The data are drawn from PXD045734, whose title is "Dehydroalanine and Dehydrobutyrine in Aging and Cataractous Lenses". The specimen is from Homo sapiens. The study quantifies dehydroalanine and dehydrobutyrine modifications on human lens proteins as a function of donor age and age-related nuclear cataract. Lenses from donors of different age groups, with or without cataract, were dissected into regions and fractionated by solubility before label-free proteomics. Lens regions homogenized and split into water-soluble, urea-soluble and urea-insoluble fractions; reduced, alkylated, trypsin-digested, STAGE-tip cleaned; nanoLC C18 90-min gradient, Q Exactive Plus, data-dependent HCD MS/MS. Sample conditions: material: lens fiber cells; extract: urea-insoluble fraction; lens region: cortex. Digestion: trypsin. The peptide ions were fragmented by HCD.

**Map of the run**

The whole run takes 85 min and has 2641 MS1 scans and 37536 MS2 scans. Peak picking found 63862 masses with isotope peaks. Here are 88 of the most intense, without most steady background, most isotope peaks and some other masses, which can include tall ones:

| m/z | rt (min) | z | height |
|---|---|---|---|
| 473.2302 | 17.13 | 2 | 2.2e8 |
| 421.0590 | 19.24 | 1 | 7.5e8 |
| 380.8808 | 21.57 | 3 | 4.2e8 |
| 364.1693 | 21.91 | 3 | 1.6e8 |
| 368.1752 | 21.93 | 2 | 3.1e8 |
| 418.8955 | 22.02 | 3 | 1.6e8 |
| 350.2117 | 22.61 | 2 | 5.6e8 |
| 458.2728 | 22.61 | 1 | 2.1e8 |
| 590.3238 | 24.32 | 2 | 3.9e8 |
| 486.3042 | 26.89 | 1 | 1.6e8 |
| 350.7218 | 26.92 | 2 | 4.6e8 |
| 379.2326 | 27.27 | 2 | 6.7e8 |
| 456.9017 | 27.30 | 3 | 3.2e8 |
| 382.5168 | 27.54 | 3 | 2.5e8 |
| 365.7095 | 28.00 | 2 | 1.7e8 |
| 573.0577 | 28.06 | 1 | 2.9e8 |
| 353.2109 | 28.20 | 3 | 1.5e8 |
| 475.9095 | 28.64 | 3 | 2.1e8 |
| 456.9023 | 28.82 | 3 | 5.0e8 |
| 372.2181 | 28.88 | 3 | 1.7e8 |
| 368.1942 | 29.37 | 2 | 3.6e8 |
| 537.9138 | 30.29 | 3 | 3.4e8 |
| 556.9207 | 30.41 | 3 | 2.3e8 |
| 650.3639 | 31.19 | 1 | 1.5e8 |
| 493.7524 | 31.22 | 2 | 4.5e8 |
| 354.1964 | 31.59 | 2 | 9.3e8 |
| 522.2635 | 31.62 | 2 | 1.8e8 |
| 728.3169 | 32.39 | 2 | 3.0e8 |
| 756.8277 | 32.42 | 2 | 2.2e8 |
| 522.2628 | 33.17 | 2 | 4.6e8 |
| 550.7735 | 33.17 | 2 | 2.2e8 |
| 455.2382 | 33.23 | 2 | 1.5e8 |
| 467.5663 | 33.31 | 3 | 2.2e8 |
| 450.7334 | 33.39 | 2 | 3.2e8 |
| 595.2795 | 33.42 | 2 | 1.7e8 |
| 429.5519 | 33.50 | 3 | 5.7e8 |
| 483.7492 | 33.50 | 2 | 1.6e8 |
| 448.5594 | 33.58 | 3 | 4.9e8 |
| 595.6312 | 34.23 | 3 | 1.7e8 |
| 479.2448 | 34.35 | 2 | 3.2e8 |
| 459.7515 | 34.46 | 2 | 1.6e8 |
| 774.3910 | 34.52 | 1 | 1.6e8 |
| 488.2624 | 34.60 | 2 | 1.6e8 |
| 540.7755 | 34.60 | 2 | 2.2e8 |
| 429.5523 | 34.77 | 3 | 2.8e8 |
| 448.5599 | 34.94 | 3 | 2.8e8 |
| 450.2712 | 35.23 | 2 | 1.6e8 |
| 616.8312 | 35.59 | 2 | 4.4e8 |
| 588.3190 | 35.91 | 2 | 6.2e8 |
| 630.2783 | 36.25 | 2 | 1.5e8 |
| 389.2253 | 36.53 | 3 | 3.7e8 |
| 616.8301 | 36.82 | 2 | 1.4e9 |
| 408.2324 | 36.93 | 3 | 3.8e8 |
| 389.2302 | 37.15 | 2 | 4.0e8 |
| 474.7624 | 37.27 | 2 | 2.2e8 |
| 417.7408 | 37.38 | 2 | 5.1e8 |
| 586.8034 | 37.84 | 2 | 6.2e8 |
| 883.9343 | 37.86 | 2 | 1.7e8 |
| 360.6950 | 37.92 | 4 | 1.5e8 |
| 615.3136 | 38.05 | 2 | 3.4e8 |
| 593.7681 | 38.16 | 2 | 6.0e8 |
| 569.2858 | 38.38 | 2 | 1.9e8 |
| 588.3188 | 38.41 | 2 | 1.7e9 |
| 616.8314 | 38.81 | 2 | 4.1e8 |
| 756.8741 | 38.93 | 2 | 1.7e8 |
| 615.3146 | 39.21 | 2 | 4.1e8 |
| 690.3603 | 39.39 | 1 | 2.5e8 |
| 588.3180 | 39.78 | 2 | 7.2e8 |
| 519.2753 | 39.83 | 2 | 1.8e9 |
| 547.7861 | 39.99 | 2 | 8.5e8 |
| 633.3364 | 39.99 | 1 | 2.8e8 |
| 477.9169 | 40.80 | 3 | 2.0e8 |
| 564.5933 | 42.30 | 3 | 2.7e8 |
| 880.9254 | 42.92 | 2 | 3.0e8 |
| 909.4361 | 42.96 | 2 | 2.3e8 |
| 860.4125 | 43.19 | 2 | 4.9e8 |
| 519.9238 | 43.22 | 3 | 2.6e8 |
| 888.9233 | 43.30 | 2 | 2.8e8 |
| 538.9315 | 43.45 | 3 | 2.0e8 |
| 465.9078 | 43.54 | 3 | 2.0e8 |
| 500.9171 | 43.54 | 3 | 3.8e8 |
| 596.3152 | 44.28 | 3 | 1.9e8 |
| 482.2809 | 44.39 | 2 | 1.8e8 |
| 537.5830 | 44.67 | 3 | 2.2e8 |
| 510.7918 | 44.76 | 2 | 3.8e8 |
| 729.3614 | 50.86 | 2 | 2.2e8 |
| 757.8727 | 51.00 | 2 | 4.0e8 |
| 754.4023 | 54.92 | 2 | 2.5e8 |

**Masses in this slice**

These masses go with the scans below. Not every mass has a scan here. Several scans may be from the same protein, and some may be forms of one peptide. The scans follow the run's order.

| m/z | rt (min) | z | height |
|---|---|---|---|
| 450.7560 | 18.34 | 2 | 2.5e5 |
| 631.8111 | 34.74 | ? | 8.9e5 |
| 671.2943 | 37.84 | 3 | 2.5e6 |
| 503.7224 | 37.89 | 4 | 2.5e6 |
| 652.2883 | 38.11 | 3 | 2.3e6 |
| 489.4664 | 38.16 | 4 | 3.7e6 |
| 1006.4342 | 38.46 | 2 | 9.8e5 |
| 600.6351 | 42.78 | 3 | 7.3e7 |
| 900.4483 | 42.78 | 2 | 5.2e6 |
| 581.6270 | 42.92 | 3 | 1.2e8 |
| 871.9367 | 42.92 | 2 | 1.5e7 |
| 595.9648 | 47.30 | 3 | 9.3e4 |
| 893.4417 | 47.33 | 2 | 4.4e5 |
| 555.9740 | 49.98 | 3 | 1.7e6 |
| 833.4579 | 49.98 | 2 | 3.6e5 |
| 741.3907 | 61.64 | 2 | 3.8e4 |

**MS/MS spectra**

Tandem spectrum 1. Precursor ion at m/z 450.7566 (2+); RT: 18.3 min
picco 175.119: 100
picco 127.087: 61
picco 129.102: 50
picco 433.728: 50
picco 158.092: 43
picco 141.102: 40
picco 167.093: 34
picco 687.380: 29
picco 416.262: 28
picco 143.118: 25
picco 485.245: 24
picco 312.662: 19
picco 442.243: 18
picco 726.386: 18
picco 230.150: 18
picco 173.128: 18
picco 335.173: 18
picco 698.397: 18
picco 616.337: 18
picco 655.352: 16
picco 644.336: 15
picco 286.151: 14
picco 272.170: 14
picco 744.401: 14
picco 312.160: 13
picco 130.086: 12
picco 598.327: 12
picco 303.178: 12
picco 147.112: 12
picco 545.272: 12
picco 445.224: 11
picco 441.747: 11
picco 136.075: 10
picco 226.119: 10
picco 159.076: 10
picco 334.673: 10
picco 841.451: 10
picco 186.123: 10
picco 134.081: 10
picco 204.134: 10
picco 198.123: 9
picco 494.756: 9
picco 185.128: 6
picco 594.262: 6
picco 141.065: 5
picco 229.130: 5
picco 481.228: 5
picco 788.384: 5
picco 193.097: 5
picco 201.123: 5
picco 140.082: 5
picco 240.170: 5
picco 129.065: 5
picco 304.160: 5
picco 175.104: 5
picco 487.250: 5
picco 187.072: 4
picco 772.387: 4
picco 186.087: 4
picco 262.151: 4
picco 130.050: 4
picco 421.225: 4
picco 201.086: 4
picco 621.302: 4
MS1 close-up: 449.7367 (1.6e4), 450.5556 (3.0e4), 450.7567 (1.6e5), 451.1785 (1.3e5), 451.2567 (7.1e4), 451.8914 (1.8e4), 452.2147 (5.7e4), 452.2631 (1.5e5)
Proposed sequence: (+57.02)-RAAELGAR
Match confidence: 40%
Alternative assignments: RAAE(+57.02)LGAR, 10%
Protein: Glutathione reductase, mitochondrial (GSR, P00390), if the peptide is right
Fragment assignments (top candidate): 158.092 y(1)-NH3, 175.119 y(1), 229.130 y(2)-NH3, 286.151 y(3)-NH3, 303.178 y(3), 416.262 y(4), 441.747 precursor-H2O²⁺, 442.243 precursor-NH3²⁺, 485.245 b(4), 598.327 b(5), 616.337 y(6), 655.352 b(6), 687.380 y(7), 698.397 a(7), 726.386 b(7)

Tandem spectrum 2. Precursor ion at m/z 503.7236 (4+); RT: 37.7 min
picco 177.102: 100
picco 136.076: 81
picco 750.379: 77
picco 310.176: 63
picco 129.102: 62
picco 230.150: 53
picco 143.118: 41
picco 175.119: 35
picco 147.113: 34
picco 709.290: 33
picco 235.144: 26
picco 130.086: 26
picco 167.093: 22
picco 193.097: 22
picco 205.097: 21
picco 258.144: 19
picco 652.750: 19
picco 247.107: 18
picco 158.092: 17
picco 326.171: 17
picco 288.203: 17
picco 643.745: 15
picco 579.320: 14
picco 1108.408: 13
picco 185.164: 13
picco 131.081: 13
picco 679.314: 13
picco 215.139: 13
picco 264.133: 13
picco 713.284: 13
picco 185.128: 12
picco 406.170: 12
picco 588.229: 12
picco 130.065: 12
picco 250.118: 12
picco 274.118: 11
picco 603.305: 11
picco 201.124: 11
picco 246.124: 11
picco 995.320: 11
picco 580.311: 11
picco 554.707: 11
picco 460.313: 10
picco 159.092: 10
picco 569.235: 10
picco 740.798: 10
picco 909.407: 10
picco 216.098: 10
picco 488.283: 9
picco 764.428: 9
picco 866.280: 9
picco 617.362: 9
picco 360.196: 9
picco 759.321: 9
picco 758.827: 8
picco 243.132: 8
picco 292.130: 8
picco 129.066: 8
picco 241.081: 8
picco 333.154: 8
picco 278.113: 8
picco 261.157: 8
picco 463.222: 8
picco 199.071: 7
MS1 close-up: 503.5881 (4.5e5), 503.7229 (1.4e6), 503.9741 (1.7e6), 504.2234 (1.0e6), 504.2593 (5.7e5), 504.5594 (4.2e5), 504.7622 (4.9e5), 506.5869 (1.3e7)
Proposed sequence: GFQYVLEC(+57.02)DH(+57.02)HSGDYK
Match confidence: 30%
Alternative assignments: GFQYVLEC(+57.02)DHH(+57.02)SGDYK, 30%; GFQYVLEC(+57.02)D(+57.02)HHSGDYK, 5%; GFQYVLEC(+57.02)DHHSGD(+57.02)YK, 5%
Protein: Beta-crystallin A4 (CRYBA4, P53673), if the peptide is right
Fragment assignments (top candidate): 129.102 y(1)-H2O, 130.086 y(1)-NH3, 136.076 immonium Y, 147.113 y(1), 177.102 a(2), 205.097 b(2), 310.176 y(2), 333.154 b(3), 588.229 y(9)²⁺, 643.745 y(10)-H2O²⁺, 652.750 y(10)²⁺, 709.290 y(11)²⁺, 758.827 y(12)²⁺

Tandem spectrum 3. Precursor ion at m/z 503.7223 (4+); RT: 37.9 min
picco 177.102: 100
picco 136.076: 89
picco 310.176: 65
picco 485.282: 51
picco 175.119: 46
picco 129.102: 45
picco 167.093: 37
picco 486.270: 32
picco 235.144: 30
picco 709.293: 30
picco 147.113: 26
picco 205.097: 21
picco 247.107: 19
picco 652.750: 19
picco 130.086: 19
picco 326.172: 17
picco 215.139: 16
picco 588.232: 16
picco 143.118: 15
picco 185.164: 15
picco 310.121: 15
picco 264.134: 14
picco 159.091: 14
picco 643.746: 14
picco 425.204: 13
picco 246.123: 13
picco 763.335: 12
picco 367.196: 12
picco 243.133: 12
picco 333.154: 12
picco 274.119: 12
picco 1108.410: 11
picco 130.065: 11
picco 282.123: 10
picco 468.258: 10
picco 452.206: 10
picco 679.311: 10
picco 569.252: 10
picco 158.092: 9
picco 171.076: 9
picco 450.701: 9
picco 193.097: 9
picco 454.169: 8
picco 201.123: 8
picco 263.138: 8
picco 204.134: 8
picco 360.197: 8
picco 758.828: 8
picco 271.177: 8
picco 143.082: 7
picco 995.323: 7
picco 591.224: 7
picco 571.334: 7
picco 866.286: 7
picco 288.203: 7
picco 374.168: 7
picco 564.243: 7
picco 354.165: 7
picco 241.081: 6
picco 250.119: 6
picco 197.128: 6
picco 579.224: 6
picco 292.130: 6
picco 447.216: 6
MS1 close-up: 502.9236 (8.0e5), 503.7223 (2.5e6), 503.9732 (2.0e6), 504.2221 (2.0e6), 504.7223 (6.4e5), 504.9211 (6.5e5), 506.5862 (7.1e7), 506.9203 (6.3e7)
Proposed sequence: GFQYVLEC(+57.02)DHH(+57.02)SGDYK
Match confidence: 85%
Alternative assignments: none
Protein: Beta-crystallin A4 (CRYBA4, P53673)
Fragment assignments: 129.102 y(1)-H2O, 130.086 y(1)-NH3, 136.076 immonium Y, 147.113 y(1), 177.102 a(2), 205.097 b(2), 215.139 internal LE-CO, 235.144 internal YV-CO, 243.133 internal LE, 263.138 internal YV, 264.134 internal QY-CO, 292.130 internal QY, 310.176 y(2), 333.154 b(3), 425.204 y(3), 450.701 y(7)²⁺, 454.169 internal H(+57.02)SGD, 569.252 y(5), 579.224 y(9)-H2O²⁺, 588.232 y(9)²⁺, 643.746 y(10)-H2O²⁺, 652.750 y(10)²⁺, 709.293 y(11)²⁺, 758.828 y(12)²⁺, 763.335 y(6)

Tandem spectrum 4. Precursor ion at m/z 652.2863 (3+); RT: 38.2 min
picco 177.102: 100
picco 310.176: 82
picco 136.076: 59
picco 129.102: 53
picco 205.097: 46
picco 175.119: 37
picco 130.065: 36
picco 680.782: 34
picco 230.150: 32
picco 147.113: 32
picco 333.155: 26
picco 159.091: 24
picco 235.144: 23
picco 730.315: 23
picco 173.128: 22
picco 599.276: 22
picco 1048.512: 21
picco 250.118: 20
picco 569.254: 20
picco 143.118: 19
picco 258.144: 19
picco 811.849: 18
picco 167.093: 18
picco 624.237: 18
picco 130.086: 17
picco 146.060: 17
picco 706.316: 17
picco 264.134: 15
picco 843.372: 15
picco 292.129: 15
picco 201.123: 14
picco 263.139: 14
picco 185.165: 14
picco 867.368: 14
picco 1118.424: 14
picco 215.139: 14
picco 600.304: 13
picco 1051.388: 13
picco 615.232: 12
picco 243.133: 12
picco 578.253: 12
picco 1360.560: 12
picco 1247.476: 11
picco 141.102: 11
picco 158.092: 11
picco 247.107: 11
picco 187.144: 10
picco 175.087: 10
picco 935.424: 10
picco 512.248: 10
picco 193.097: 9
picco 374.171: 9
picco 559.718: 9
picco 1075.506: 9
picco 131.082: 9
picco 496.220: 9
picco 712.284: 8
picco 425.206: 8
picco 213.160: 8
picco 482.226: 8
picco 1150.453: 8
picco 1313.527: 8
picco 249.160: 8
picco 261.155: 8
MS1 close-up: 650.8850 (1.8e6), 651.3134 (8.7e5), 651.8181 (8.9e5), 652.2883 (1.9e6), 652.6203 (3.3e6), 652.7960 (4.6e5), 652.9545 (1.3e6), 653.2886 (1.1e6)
Compared with scan 3, this peptide measures about 57.02 Da lighter. Shared peaks include that scan's b(2), b(3), y(1), y(2), y(3) and y(5). Moved by the same mass, divided by the ion's charge: scan 3's y(6) to 706.316, y(9)²⁺ to 559.718, y(10)²⁺ to 624.237, y(11)²⁺ to 680.782, y(12)²⁺ to 730.315.
Proposed sequence: GFQYVLEC(+57.02)DHHSGDYK
Match confidence: 99%
Alternative assignments: none
Protein: Beta-crystallin A4 (CRYBA4, P53673)
Fragment assignments: 129.102 y(1)-H2O, 130.086 y(1)-NH3, 136.076 immonium Y, 147.113 y(1), 177.102 a(2), 185.165 internal VL-CO, 205.097 b(2), 213.160 internal VL, 215.139 internal LE-CO, 235.144 internal YV-CO, 243.133 internal LE, 263.139 internal YV, 264.134 internal QY-CO, 292.129 internal QY, 310.176 y(2), 333.155 b(3), 425.206 y(3), 482.226 y(4), 496.220 b(4), 559.718 y(9)²⁺, 569.254 y(5), 578.253 b(5)-NH3, 615.232 y(10)-H2O²⁺, 624.237 y(10)²⁺, 680.782 y(11)²⁺, 706.316 y(6), 730.315 y(12)²⁺, 811.849 y(13)²⁺, 843.372 y(7), 867.368 y(14)-NH3²⁺, 1118.424 y(9), 1247.476 y(10), 1360.560 y(11)

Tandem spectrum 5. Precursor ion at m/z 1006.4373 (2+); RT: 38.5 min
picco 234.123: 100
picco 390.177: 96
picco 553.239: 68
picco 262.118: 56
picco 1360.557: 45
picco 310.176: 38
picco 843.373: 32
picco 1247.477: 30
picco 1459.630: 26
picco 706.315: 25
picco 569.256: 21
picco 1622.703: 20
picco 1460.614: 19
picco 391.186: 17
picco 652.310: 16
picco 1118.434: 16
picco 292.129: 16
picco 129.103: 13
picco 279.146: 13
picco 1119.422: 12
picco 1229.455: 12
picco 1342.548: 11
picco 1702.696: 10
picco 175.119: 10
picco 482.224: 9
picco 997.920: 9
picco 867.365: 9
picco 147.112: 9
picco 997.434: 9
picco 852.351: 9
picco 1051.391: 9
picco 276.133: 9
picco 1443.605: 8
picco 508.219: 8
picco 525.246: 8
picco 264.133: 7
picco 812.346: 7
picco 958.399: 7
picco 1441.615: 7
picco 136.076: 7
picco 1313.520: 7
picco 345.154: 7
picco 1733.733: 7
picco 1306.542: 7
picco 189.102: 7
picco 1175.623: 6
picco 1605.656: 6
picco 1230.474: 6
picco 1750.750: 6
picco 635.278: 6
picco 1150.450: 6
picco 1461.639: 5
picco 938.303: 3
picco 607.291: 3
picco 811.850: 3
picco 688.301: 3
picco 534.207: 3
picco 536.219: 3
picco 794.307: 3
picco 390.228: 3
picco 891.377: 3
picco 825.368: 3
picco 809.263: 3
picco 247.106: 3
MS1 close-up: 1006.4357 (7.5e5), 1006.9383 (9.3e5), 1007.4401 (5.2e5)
Same neutral mass as scan 3, in a different charge state. A modification may sit on another residue here, which would move the fragments between the two sites. Shared peaks include that scan's y(1), y(2) and y(5).
Proposed sequence: (+57.02)-GFQYVLEC(+57.02)DHHSGDYK
Match confidence: 70%
Alternative assignments: none
Protein: Beta-crystallin A4 (CRYBA4, P53673), if the peptide is right
Fragment assignments: 129.103 y(1)-H2O, 136.076 immonium Y, 147.112 y(1), 234.123 a(2), 262.118 b(2), 264.133 internal QY-CO, 276.133 internal FQ, 292.129 internal QY, 310.176 y(2), 390.177 b(3), 482.224 y(4), 525.246 a(4), 536.219 b(4)-NH3, 553.239 b(4), 569.256 y(5), 635.278 b(5)-NH3, 652.310 b(5), 688.301 y(6)-H2O, 706.315 y(6), 811.850 y(13)²⁺, 825.368 y(7)-H2O, 843.373 y(7), 867.365 y(14)-NH3²⁺, 958.399 y(8), 997.434 precursor-H2O²⁺, 997.920 precursor-NH3²⁺, 1118.434 y(9), 1229.455 y(10)-H2O, 1247.477 y(10), 1306.542 b(10), 1342.548 y(11)-H2O, 1360.557 y(11), 1441.615 y(12)-H2O, 1443.605 b(11), 1459.630 y(12), 1605.656 y(13)-NH3, 1622.703 y(13), 1702.696 b(14), 1733.733 y(14)-NH3, 1750.750 y(14)

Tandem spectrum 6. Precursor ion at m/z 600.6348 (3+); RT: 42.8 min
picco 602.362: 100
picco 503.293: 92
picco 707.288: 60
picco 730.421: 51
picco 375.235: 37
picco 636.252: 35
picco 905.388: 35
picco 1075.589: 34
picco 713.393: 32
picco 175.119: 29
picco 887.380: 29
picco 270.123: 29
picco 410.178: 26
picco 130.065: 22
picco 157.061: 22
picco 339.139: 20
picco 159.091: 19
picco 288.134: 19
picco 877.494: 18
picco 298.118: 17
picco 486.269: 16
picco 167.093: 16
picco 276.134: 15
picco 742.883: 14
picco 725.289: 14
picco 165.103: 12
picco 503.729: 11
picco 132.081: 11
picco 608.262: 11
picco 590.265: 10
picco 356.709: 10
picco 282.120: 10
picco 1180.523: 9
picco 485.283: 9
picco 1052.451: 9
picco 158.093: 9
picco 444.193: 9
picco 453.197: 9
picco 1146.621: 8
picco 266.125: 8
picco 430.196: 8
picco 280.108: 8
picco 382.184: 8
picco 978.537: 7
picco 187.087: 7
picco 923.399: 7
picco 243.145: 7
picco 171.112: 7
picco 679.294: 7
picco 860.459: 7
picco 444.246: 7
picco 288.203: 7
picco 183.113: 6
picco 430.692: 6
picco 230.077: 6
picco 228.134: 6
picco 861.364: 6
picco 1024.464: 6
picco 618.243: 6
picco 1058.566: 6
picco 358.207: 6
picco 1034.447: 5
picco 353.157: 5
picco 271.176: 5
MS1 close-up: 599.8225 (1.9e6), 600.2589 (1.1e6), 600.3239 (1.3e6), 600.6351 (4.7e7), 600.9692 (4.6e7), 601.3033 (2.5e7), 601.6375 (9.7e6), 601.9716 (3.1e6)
Proposed sequence: EWGSH(+57.02)APTFQVQSIR
Match confidence: 70%
Alternative assignments: none
Protein: Beta-crystallin A4 (CRYBA4, P53673), if the peptide is right
Fragment assignments: 158.093 y(1)-NH3, 159.091 immonium W, 175.119 y(1), 228.134 internal QV, 243.145 y(4)-H2O²⁺, 266.125 internal H(+57.02)A, 271.176 y(2)-NH3, 276.134 internal FQ, 282.120 internal SH(+57.02), 288.134 a(2), 288.203 y(2), 298.118 b(2)-H2O, 339.139 internal GSH(+57.02), 353.157 internal SH(+57.02)A, 356.709 y(6)-H2O²⁺, 358.207 y(3)-NH3, 375.235 y(3), 410.178 internal GSH(+57.02)A, 453.197 b(8)-H2O²⁺, 485.283 y(4)-H2O, 486.269 y(4)-NH3, 503.293 y(4), 602.362 y(5), 636.252 b(5)-H2O, 707.288 b(6)-H2O, 713.393 y(6)-NH3, 730.421 y(6), 742.883 y(13)²⁺, 860.459 y(7)-NH3, 877.494 y(7), 905.388 b(8)-H2O, 923.399 b(8), 978.537 y(8), 1052.451 b(9)-H2O, 1058.566 y(9)-NH3, 1075.589 y(9), 1146.621 y(10), 1180.523 b(10)-H2O

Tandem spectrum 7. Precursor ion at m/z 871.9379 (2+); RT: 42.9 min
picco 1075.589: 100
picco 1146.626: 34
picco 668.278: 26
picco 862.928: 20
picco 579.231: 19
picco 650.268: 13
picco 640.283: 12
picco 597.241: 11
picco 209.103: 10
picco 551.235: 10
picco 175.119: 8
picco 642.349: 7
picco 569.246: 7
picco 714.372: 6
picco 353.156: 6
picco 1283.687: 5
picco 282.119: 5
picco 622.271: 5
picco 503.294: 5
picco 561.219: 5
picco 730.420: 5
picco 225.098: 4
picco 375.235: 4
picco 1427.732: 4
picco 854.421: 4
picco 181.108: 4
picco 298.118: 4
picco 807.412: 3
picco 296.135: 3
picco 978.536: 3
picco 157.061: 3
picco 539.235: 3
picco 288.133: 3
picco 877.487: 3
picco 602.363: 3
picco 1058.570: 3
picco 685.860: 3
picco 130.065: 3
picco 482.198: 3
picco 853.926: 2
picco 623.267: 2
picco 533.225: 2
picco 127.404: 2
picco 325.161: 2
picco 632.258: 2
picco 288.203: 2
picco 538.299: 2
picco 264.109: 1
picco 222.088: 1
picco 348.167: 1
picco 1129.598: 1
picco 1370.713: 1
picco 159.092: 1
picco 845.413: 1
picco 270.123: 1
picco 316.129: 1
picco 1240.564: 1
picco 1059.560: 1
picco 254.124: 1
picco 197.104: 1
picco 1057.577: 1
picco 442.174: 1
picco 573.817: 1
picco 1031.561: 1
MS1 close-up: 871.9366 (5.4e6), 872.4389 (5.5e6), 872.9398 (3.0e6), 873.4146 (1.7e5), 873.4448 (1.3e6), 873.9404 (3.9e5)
Proposed sequence: EWGSHAPTFQVQSIR
Match confidence: 99%
Alternative assignments: none
Protein: Beta-crystallin A4 (CRYBA4, P53673)
Fragment assignments: 159.092 immonium W, 175.119 y(1), 181.108 internal HA-CO, 197.104 internal SH-CO, 209.103 internal HA, 225.098 internal SH, 264.109 internal GSH-H2O, 282.119 internal GSH, 288.133 a(2), 288.203 y(2), 296.135 internal SHA, 298.118 b(2)-H2O, 316.129 b(2), 353.156 internal GSHA, 375.235 y(3), 442.174 b(4)-H2O, 503.294 y(4), 538.299 y(9)²⁺, 569.246 a(5), 573.817 y(10)²⁺, 579.231 b(5)-H2O, 597.241 b(5), 602.363 y(5), 640.283 a(6), 642.349 y(11)²⁺, 650.268 b(6)-H2O, 668.278 b(6), 685.860 y(12)²⁺, 714.372 y(13)²⁺, 730.420 y(6), 807.412 y(14)²⁺, 862.928 precursor-H2O²⁺, 877.487 y(7), 978.536 y(8), 1057.577 y(9)-H2O, 1058.570 y(9)-NH3, 1075.589 y(9), 1129.598 y(10)-NH3, 1146.626 y(10), 1240.564 b(11), 1283.687 y(11), 1370.713 y(12), 1427.732 y(13)

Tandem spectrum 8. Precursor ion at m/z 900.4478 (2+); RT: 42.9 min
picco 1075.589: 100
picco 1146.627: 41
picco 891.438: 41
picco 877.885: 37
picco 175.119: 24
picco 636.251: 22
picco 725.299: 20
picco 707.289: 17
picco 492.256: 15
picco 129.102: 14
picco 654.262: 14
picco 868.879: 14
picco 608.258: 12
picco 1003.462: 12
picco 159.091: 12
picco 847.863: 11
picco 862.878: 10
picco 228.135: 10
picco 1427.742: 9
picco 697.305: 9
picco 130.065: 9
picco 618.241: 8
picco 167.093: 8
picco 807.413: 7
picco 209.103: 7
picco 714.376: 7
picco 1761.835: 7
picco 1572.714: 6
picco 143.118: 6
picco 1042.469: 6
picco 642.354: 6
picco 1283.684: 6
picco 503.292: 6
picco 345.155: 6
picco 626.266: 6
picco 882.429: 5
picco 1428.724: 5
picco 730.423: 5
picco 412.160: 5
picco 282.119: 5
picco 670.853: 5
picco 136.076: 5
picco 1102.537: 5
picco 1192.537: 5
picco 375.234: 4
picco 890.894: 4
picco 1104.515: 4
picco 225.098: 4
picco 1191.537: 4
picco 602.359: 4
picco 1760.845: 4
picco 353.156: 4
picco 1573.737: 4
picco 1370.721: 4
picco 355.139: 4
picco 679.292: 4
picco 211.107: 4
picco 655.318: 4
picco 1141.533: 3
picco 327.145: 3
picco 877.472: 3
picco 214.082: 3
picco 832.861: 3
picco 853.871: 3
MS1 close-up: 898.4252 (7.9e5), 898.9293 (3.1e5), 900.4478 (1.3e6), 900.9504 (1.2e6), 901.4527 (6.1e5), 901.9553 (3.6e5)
Proposed sequence: E(+57.02)WGSHAPTFQVQSIR
Match confidence: 50%
Alternative assignments: (+57.02)-EWGSHAPTFQVQSIR, 40%
Protein: Beta-crystallin A4 (CRYBA4, P53673)
Fragment assignments (top candidate): 159.091 immonium W, 175.119 y(1), 209.103 internal HA, 225.098 internal SH, 228.135 internal QV, 282.119 internal GSH, 345.155 a(2), 353.156 internal GSHA, 355.139 b(2)-H2O, 375.234 y(3), 412.160 b(3)-H2O, 503.292 y(4), 602.359 y(5), 626.266 a(5), 636.251 b(5)-H2O, 642.354 y(11)²⁺, 654.262 b(5), 697.305 a(6), 707.289 b(6)-H2O, 714.376 y(13)²⁺, 725.299 b(6), 730.423 y(6), 807.413 y(14)²⁺, 891.438 precursor-H2O²⁺, 1075.589 y(9), 1146.627 y(10), 1283.684 y(11), 1370.721 y(12), 1427.742 y(13)

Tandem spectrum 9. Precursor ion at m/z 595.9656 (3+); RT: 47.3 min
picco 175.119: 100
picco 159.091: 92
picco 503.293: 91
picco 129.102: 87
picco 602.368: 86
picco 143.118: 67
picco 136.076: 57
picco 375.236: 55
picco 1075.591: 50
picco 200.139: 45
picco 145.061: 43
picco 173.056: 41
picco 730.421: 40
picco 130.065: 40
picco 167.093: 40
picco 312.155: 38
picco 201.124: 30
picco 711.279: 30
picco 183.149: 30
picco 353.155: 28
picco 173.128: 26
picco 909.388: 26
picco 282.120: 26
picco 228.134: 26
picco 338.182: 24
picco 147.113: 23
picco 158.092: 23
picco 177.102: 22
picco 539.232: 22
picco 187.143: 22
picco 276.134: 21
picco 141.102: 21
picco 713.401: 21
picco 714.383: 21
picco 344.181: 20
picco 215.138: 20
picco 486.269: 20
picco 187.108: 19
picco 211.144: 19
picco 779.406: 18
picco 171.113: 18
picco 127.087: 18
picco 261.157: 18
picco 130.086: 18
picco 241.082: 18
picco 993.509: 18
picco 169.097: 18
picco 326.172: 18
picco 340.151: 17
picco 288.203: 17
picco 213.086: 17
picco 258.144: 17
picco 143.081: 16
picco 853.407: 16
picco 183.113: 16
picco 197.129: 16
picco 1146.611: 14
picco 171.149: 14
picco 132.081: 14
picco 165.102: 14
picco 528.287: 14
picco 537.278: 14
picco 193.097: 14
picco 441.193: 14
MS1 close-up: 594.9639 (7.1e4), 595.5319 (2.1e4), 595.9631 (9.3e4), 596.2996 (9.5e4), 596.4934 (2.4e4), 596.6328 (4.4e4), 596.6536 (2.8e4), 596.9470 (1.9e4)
Relative to scan 7, this peptide measures about 43.01 Da heavier. The peaks in common include scan 7's y(1), y(2), y(3), y(4), y(5), y(6) and y(9). Shifted by that mass: scan 7's b(6) to 711.279.
Proposed sequence: (+43.01)-EWGSHAPTFQVQSIR
Match confidence: 90%
Alternative assignments: none
Protein: Beta-crystallin A4 (CRYBA4, P53673)
Fragment assignments: 141.102 internal AP-CO, 145.061 a(1), 158.092 y(1)-NH3, 159.091 immonium W, 169.097 internal AP, 173.056 b(1), 173.128 internal SI-CO, 175.119 y(1), 183.113 internal SI-H2O, 200.139 internal QV-CO, 201.124 internal SI, 228.134 internal QV, 276.134 internal FQ, 282.120 internal GSH, 288.203 y(2), 353.155 internal GSHA, 375.236 y(3), 486.269 y(4)-NH3, 503.293 y(4), 602.368 y(5), 711.279 b(6), 713.401 y(6)-NH3, 730.421 y(6), 909.388 b(8), 1075.591 y(9)

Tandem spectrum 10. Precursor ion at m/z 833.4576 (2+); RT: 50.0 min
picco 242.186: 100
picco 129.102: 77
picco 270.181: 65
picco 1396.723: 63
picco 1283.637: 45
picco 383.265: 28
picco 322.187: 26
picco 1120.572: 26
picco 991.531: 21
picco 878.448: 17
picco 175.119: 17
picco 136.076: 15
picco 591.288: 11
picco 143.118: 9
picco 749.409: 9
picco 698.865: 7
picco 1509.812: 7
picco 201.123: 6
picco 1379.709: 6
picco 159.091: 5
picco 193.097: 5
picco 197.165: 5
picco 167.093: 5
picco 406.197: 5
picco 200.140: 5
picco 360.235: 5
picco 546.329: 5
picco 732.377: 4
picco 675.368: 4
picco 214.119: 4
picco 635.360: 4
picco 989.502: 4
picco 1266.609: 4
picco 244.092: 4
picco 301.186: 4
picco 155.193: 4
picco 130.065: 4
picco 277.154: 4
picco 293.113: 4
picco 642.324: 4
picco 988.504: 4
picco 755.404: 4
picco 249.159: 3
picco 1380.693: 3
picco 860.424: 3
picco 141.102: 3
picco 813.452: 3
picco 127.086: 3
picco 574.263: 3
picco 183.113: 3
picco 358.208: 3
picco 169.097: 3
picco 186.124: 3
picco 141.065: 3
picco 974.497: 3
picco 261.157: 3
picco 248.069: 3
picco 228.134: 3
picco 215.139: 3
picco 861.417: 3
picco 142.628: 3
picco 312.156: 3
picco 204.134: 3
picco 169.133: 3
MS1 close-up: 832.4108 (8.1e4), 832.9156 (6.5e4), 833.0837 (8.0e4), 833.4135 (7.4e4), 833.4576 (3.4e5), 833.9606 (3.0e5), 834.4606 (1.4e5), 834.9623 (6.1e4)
Proposed sequence: (+57.02)-VILYELENFQGKR
Match confidence: 85%
Alternative assignments: none
Protein: Beta-crystallin B3 (CRYBB3, P26998)
Fragment assignments: 129.102 a(1), 136.076 immonium Y, 175.119 y(1), 186.124 internal GK, 242.186 a(2), 244.092 internal EN, 249.159 internal LY-CO, 270.181 b(2), 277.154 internal LY, 293.113 internal YE, 360.235 y(3), 383.265 b(3), 406.197 internal LYE, 546.329 b(4), 635.360 y(5), 642.324 y(10)²⁺, 675.368 b(5), 698.865 y(11)²⁺, 732.377 y(6)-NH3, 749.409 y(6), 755.404 y(12)²⁺, 861.417 y(7)-NH3, 878.448 y(7), 974.497 y(8)-NH3, 991.531 y(8), 1120.572 y(9), 1266.609 y(10)-NH3, 1283.637 y(10), 1396.723 y(11), 1509.812 y(12)

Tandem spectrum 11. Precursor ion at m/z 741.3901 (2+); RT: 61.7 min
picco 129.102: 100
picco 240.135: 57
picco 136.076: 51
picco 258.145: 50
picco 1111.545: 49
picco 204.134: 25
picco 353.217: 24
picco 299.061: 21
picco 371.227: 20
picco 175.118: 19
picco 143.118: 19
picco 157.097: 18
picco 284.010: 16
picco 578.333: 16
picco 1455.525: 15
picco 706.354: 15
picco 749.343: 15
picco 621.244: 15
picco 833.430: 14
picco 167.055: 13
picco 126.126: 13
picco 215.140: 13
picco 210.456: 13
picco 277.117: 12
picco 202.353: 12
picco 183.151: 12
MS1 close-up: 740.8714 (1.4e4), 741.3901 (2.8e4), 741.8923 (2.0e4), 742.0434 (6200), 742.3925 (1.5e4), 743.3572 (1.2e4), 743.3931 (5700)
Proposed sequence: (+43.01)-LTIFEQENFLGK
Match confidence: 40%
Alternative assignments: none
Protein: Beta-crystallin A4 (CRYBA4, P53673), if the peptide is right
Fragment assignments: 129.102 a(1), 157.097 b(1), 204.134 y(2), 215.140 internal TI, 240.135 b(2)-H2O, 258.145 b(2), 277.117 internal FE, 353.217 b(3)-H2O, 371.227 b(3), 578.333 y(5), 1111.545 y(9)

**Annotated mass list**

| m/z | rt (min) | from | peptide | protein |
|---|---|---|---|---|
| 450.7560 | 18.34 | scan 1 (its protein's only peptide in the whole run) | (+57.02)-RAAELGAR (only a guess) | GSR, if the peptide is right (rests on one peptide) |
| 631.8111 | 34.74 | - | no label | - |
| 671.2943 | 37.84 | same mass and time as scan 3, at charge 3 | GFQYVLEC(+57.02)DHH(+57.02)SGDYK | CRYBA4 |
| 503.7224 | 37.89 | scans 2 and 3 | GFQYVLEC(+57.02)DHH(+57.02)SGDYK | CRYBA4 |
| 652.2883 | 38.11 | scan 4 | GFQYVLEC(+57.02)DHHSGDYK | CRYBA4 |
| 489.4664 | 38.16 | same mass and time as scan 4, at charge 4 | GFQYVLEC(+57.02)DHHSGDYK | CRYBA4 |
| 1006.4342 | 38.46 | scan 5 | (+57.02)-GFQYVLEC(+57.02)DHHSGDYK (uncertain) | CRYBA4, if the peptide is right |
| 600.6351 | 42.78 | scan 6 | EWGSH(+57.02)APTFQVQSIR (uncertain) | CRYBA4, if the peptide is right |
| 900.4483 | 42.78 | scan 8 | E(+57.02)WGSHAPTFQVQSIR (site uncertain) | CRYBA4 |
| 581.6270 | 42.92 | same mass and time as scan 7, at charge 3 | EWGSHAPTFQVQSIR | CRYBA4 |
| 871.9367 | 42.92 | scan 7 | EWGSHAPTFQVQSIR | CRYBA4 |
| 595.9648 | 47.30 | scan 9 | (+43.01)-EWGSHAPTFQVQSIR | CRYBA4 |
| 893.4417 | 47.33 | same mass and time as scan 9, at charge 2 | (+43.01)-EWGSHAPTFQVQSIR | CRYBA4 |
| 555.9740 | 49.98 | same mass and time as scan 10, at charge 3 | (+57.02)-VILYELENFQGKR | CRYBB3 |
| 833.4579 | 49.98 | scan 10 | (+57.02)-VILYELENFQGKR | CRYBB3 |
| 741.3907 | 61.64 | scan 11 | (+43.01)-LTIFEQENFLGK (only a guess) | CRYBA4, if the peptide is right |

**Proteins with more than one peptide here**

- Scans 3, 4, 7, 8 and 9: 2 peptides of Beta-crystallin A4 (CRYBA4, P53673). These scans cover residues 159-174 and 178-192 of its 196 residues. Scans 2, 5, 6 and 11 may belong here too.